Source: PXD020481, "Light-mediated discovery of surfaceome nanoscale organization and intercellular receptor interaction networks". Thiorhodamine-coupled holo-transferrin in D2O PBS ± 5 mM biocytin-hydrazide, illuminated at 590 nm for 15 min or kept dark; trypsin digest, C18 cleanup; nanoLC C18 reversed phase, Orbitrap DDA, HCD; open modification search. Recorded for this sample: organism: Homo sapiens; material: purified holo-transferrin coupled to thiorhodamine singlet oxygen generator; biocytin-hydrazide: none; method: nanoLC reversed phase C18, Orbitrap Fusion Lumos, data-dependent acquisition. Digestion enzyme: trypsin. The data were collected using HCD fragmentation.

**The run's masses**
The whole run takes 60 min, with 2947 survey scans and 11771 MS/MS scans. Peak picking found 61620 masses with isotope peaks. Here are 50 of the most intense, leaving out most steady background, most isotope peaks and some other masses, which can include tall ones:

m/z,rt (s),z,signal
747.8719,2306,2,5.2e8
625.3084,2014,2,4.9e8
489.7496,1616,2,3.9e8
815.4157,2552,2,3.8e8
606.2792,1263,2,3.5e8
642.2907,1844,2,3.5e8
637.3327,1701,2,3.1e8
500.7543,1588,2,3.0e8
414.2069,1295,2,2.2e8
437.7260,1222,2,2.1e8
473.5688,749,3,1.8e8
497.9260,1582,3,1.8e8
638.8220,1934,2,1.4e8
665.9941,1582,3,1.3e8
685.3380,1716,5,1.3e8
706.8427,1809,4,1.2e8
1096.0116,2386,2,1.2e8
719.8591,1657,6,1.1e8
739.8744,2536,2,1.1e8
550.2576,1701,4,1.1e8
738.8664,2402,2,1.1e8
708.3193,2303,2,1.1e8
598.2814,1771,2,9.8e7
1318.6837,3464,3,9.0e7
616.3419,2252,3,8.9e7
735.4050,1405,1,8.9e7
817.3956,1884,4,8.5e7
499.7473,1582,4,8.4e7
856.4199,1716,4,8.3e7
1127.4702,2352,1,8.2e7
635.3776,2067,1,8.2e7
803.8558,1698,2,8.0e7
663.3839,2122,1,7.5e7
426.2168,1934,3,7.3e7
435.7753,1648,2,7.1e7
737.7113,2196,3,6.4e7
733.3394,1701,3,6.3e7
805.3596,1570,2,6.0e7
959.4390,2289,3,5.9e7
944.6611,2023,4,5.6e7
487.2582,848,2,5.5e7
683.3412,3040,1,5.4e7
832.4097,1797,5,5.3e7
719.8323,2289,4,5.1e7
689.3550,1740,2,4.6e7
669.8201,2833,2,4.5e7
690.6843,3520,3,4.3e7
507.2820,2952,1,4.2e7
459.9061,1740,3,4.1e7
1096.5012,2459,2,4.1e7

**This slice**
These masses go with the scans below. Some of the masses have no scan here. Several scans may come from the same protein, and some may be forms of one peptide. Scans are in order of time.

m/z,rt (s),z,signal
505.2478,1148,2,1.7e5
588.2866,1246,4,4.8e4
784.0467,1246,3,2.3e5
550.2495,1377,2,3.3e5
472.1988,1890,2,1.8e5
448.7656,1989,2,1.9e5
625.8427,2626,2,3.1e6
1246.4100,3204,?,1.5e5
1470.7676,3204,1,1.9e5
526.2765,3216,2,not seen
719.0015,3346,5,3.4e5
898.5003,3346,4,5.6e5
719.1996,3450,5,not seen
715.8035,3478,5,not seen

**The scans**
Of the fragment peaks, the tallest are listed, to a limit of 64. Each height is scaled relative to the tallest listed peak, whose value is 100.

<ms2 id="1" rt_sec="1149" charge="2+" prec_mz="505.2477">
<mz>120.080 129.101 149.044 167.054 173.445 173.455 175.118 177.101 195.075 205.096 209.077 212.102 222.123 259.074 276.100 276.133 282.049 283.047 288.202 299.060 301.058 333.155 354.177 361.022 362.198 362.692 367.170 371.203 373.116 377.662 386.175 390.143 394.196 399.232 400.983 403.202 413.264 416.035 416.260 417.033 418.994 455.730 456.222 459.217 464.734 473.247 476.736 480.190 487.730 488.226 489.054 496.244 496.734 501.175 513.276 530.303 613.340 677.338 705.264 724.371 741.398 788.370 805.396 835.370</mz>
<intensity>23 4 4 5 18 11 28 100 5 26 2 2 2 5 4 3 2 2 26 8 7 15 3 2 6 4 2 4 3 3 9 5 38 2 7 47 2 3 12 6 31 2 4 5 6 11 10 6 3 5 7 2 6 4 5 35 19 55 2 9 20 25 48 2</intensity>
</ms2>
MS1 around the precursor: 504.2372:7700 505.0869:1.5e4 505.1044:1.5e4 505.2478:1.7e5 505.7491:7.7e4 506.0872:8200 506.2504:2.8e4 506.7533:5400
ID: FGQM(ox)QQVR
Match probability: 0.80
From: Homeobox protein aristaless-like 4 (ALX4, Q9H161), if the peptide is right
Peaks accounted for:
120.080  Imm-F
175.118  y1
177.101  a2
205.096  b2
276.100  int(QM(ox))
333.155  b3
371.203  y6-CH4SO++
403.202  y6++
473.247  parent-CH4SO++
480.190  b4
496.244  parent-H2O++
496.734  parent-NH3++
513.276  y4-NH3
530.303  y4
613.340  y5-CH4SO
677.338  y5
741.398  y6-CH4SO
788.370  y6-NH3
805.396  y6
835.370  b7

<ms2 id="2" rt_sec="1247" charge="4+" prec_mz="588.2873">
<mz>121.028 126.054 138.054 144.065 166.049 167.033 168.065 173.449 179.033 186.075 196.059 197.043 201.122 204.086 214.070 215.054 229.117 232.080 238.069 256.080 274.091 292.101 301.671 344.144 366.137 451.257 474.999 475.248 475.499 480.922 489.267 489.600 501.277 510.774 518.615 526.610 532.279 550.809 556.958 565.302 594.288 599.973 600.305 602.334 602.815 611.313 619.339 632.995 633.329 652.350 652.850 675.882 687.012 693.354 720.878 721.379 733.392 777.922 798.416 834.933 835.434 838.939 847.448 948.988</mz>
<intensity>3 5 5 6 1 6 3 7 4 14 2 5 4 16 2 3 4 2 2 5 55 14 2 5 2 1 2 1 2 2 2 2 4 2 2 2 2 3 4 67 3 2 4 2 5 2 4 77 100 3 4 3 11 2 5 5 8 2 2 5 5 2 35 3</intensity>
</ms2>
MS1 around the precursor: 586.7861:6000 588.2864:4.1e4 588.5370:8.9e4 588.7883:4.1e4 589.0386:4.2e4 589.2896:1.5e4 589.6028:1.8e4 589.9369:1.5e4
ID: VEDLHVGATVAPSSRR with O-linked sugar of composition HexNAc1Hex1NeuAc1 (+656.228 Da); the site is not settled
Match probability: 0.90
From: Plasma serine protease inhibitor (SERPINA5, P05154)
Peaks accounted for:
138.054  HexNAc fragment
144.065  HexNAc fragment
168.065  HexNAc-2H2O
186.075  HexNAc-H2O
201.122  a2
204.086  HexNAc
229.117  b2
274.091  NeuAc-H2O
292.101  NeuAc
301.671  y5++
344.144  b3
366.137  HexHexNAc
474.999  Y1++++
475.248  Y1++++ M+1
475.499  Y1++++ M+2
489.267  y14+++
489.600  y14+++ M+1
501.277  y10++
532.279  y15+++
550.809  y11++
565.302  Y0+++
594.288  b5
602.334  y5
619.339  y12++
632.995  Y1+++
633.329  Y1+++ M+1
675.882  y13++
693.354  b6
733.392  y14++
847.448  Y0++
948.988  Y1++

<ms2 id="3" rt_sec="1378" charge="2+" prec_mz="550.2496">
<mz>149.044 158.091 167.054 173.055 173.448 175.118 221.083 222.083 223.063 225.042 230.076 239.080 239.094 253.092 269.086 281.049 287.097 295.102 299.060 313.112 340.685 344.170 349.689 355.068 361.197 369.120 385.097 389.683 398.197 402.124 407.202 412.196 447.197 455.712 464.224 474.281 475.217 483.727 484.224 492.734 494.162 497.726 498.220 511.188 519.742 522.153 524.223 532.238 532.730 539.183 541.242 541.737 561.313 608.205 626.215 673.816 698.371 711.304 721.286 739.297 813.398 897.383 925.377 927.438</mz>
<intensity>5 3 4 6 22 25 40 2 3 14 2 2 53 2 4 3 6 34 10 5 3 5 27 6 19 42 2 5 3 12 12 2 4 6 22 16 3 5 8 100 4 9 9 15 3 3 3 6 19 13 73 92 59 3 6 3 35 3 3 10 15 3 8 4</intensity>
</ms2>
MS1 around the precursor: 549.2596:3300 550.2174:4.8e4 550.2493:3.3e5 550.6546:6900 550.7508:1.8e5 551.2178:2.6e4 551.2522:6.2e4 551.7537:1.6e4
ID: DGNDHSLWR
Match probability: 0.99
From: Complement C2 (C2, P06681)
Peaks accounted for:
158.091  y1-NH3
173.055  b2
175.118  y1
230.076  int(ND)
253.092  int(DH)
269.086  b3-H2O
287.097  b3
340.685  y5-H2O++
344.170  y2-NH3
349.689  y5++
361.197  y2
385.097  b4-NH3
398.197  y6-H2O++
402.124  b4
407.202  y6++
455.712  y7-NH3++
464.224  y7++
474.281  y3
483.727  y8-H2O++
484.224  y8-NH3++
492.734  y8++
511.188  a5
522.153  b5-NH3
539.183  b5
541.242  parent-H2O++
541.737  parent-NH3++
561.313  y4
608.205  b6-H2O
626.215  b6
698.371  y5
711.304  a7
721.286  b7-H2O
739.297  b7
813.398  y6
897.383  a8
925.377  b8
927.438  y7

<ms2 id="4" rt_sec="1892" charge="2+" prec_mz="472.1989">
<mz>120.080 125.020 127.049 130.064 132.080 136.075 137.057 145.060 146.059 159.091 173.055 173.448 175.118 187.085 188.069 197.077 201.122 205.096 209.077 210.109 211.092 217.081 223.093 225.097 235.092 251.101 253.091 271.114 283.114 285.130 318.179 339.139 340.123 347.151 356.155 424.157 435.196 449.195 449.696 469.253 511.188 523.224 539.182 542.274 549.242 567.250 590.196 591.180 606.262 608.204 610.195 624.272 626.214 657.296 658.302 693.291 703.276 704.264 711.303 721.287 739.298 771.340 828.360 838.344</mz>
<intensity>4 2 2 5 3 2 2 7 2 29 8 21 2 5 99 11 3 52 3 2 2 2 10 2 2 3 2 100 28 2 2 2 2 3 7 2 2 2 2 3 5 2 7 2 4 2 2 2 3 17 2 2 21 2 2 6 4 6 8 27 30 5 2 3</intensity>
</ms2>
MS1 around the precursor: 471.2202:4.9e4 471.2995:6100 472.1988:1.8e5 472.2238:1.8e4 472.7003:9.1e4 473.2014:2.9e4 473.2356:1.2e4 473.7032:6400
Compared with scan 3, the neutral mass is about 156.10 Da lighter. Shared peaks include that scan's b2, b5, b6 and b7. Shifted by that mass: that scan's y2 to 205.096 (y1 here), y3 to 318.179 (y2 here), y5 to 542.274 (y4 here), y6 to 657.296 (y5 here), y7 to 771.340 (y6 here).
ID: DGNDHSLW
Match probability: 0.99
From: Complement C2 (C2, P06681)
Peaks accounted for:
145.060  a2
159.091  Imm-W
173.055  b2
187.085  y1-H2O
205.096  y1
318.179  y2
340.123  int(DHS)
424.157  int(GNDH)
511.188  a5
539.182  b5
542.274  y4
608.204  b6-H2O
626.214  b6
657.296  y5
711.303  a7
721.287  b7-H2O
739.298  b7
771.340  y6
828.360  y7

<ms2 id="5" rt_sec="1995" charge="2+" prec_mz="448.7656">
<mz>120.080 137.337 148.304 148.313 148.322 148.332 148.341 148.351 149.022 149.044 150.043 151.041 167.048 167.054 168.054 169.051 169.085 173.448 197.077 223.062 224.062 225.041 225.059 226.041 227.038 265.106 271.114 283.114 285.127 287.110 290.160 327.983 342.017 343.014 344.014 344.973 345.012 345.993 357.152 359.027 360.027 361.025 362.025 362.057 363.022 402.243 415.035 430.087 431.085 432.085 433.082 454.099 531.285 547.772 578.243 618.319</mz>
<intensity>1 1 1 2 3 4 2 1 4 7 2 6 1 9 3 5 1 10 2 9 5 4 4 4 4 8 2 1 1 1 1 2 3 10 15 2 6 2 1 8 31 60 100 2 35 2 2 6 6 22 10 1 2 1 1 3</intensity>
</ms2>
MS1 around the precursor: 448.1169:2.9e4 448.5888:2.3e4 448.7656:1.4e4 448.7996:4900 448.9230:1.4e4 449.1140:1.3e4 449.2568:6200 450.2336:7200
ID: unassigned

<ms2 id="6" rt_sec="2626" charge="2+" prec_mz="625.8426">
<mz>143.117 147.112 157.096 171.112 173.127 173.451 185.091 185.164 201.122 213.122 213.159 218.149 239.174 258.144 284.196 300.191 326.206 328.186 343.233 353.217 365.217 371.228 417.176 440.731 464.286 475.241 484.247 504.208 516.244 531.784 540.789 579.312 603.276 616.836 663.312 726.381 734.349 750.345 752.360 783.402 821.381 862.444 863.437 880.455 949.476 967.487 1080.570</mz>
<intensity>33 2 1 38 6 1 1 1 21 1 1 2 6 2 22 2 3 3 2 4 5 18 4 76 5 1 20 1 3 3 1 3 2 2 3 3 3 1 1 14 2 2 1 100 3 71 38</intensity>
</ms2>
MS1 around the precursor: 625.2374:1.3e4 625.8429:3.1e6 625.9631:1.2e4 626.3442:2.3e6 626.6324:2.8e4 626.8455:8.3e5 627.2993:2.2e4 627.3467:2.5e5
ID: AVISPGFDVFAK
Match probability: 0.99
From: Complement C2 (C2, P06681)
Peaks accounted for:
143.117  a2
147.112  y1
157.096  int(SP-CO)
171.112  b2
185.091  int(SP)
185.164  int(VI-CO)
201.122  y2-NH3
213.159  int(VI)
218.149  y2
284.196  b3
300.191  int(VIS)
343.233  a4
353.217  b4-H2O
365.217  y3
371.228  b4
417.176  int(PGFD)
440.731  y8++
464.286  y4
475.241  y9-H2O++
484.247  y9++
516.244  int(PGFDV)
531.784  y10-H2O++
540.789  y10++
579.312  y5
616.836  parent-H2O++
663.312  int(PGFDVF)
726.381  y6
783.402  y7
862.444  y8-H2O
880.455  y8
949.476  y9-H2O
967.487  y9
1080.570  y10

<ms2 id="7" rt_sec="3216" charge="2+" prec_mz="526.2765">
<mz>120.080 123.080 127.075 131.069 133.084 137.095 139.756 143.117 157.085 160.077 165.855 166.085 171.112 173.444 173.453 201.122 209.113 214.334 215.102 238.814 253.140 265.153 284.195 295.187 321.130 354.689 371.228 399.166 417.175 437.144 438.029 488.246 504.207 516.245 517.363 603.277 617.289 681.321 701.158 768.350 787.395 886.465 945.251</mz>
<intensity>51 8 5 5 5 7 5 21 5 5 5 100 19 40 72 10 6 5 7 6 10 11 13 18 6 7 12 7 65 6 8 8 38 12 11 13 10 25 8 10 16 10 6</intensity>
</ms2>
Relative to scan 6, this peptide measures about 199.13 Da lighter. The peaks in common include scan 6's b2, b3 and b4. Moved by the same mass: scan 6's y3 to 166.085 (y1 here), y4 to 265.153 (y2 here), y8 to 681.321 (y6 here), y9 to 768.350 (y7 here).
ID: AVISPGFDVF
Match probability: 0.99
From: Complement C2 (C2, P06681)
Peaks accounted for:
120.080  Imm-F
143.117  a2
166.085  y1
171.112  b2
201.122  int(IS)
215.102  int(DV)
265.153  y2
284.195  b3
371.228  b4
417.175  int(PGFD)
516.245  int(PGFDV)
681.321  y6
768.350  y7
787.395  b8
886.465  b9

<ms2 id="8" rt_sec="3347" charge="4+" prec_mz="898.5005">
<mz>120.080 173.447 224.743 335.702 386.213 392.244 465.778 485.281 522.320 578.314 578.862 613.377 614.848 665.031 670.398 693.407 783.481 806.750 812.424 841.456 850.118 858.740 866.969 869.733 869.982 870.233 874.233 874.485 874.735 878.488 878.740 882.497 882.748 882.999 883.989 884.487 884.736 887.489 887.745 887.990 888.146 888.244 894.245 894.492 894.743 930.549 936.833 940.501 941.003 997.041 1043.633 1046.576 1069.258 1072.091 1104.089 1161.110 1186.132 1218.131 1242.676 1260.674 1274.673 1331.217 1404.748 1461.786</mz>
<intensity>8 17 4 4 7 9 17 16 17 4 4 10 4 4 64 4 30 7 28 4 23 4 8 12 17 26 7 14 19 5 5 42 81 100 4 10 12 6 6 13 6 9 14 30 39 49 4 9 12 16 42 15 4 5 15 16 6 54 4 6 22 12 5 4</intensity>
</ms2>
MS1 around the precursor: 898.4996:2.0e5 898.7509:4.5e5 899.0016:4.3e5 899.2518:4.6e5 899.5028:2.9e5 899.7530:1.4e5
ID: LNSQRLVFNRPFLM(ox)FIVDNNILFLGKVNRP
Match probability: 0.98
From: Plasma serine protease inhibitor (SERPINA5, P05154)
Peaks accounted for:
120.080  Imm-F
335.702  y6++
386.213  y3
392.244  y7++
465.778  y8++
485.281  y4
522.320  y9++
578.314  b14+++
578.862  y10++
613.377  y5
614.848  b10++
665.031  b16+++
670.398  y6
783.481  y7
812.424  b20+++
850.118  b21+++
866.969  b14++
878.488  y22+++
882.497  parent-CH4SO++++
882.748  parent-CH4SO++++ M+1
882.999  parent-CH4SO++++ M+2
894.245  parent-NH3++++
894.492  parent-NH3++++ M+1
894.743  parent-NH3++++ M+2
930.549  y8
936.833  b23+++
940.501  b15++
941.003  b15++ M+1
997.041  b16++
1043.633  y9
1046.576  b17++
1069.258  b27+++
1104.089  b18++
1161.110  b19++
1218.131  b20++
1274.673  b21++
1331.217  b22++
1404.748  b23++

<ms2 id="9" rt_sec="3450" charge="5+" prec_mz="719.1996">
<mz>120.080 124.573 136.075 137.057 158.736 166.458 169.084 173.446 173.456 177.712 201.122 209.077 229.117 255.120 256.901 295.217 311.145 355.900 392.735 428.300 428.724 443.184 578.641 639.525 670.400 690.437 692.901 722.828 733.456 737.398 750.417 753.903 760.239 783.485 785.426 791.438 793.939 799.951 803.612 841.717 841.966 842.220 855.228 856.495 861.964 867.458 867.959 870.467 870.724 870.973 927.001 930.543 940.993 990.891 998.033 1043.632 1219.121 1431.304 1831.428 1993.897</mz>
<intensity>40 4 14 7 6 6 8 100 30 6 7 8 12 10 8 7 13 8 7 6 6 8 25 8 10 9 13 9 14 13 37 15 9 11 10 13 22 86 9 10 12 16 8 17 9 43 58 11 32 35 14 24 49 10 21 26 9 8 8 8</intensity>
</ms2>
Compared with scan 8, this peptide measures about 0.99 Da heavier. The peaks in common include that scan's y6, y7, y8 and y9. Shifted by that mass, divided by the ion's charge: that scan's b14++ to 867.458, b14+++ to 578.641, b15++ to 940.993.
ID: LN(deam)SQRLVFNRPFLM(ox)FIVDNNILFLGKVNRP
Match probability: 0.85
From: Plasma serine protease inhibitor (SERPINA5, P05154)
Peaks accounted for:
120.080  Imm-F
201.122  a2
229.117  b2
443.184  int(VDNN)
578.641  b14+++
670.400  y6
692.901  y12++
737.398  b12++
750.417  y13++
783.485  y7
785.426  b13-NH3++
791.438  y14-NH3++
793.939  b13++
799.951  y14++
856.495  y15++
867.458  b14++
867.959  b14++ M+1
930.543  y8
940.993  b15++
1043.632  y9

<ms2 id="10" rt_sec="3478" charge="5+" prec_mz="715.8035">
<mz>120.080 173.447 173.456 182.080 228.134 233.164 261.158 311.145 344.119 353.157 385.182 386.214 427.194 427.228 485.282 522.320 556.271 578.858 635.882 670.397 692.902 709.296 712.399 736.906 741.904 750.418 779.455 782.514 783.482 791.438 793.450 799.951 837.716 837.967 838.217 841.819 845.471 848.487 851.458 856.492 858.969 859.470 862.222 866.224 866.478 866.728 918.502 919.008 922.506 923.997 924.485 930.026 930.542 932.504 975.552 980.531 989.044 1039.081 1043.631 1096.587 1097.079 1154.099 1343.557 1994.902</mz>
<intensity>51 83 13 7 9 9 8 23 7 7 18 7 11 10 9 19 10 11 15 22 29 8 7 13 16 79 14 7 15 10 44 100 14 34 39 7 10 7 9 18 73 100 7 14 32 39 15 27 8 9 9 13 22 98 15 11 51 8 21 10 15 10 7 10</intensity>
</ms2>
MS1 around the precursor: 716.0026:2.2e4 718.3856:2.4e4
Relative to scan 8, the neutral mass is about 15.99 Da lighter. Shared peaks include that scan's y3, y4, y6, y7, y8, y9, y9++ and y10++. Shifted by that mass, divided by the ion's charge: scan 8's b14++ to 858.969, b15++ to 932.504, b16++ to 989.044.
ID: LNSQRLVFNRPFLMFIVDNNILFLGKVNRP
Match probability: 0.98
From: Plasma serine protease inhibitor (SERPINA5, P05154)
Peaks accounted for:
120.080  Imm-F
228.134  b2
233.164  int(FL-CO)
261.158  int(FL)
344.119  int(DNN)
386.214  y3
485.282  y4
522.320  y9++
578.858  y10++
635.882  y11++
670.397  y6
692.902  y12++
736.906  b12++
741.904  y13-NH3++
750.418  y13++
783.482  y7
791.438  y14-NH3++
793.450  b13++
799.951  y14++
856.492  y15++
858.969  b14++
859.470  b14++ M+1
923.997  b15-NH3++
930.026  y16++
930.542  y8
932.504  b15++
980.531  b16-NH3++
989.044  b16++
1043.631  y9

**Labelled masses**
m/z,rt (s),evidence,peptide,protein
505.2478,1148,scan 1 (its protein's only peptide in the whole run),FGQM(ox)QQVR (uncertain),"ALX4, if the peptide is right (rests on one peptide)"
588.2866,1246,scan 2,VEDLHVGATVAPSSRR with O-linked sugar of composition HexNAc1Hex1NeuAc1 (+656.228 Da); the site is not settled,SERPINA5
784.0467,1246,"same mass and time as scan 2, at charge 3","VEDLHVGATVAPSSRR, carrying O-linked sugar of composition HexNAc1Hex1NeuAc1 (+656.228 Da) at an undetermined site",SERPINA5
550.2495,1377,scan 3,DGNDHSLWR,C2
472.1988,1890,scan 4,DGNDHSLW,C2
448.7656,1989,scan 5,not assigned,-
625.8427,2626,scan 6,AVISPGFDVFAK,C2
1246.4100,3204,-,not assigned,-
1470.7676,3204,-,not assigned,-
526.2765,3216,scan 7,AVISPGFDVF,C2
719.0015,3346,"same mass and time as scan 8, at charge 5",LNSQRLVFNRPFLM(ox)FIVDNNILFLGKVNRP,SERPINA5
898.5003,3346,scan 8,LNSQRLVFNRPFLM(ox)FIVDNNILFLGKVNRP,SERPINA5
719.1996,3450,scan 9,LN(deam)SQRLVFNRPFLM(ox)FIVDNNILFLGKVNRP,SERPINA5
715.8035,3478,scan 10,LNSQRLVFNRPFLMFIVDNNILFLGKVNRP,SERPINA5

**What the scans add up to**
- Scans 2, 8, 9 and 10: 2 peptides of Plasma serine protease inhibitor (SERPINA5, P05154). These scans cover residues 31-46 and 377-406 of its 406 residues.
- Scans 3, 4, 6 and 7: 4 peptides of Complement C2 (C2, P06681). These scans cover residues 511-519 and 538-549 of its 752 residues.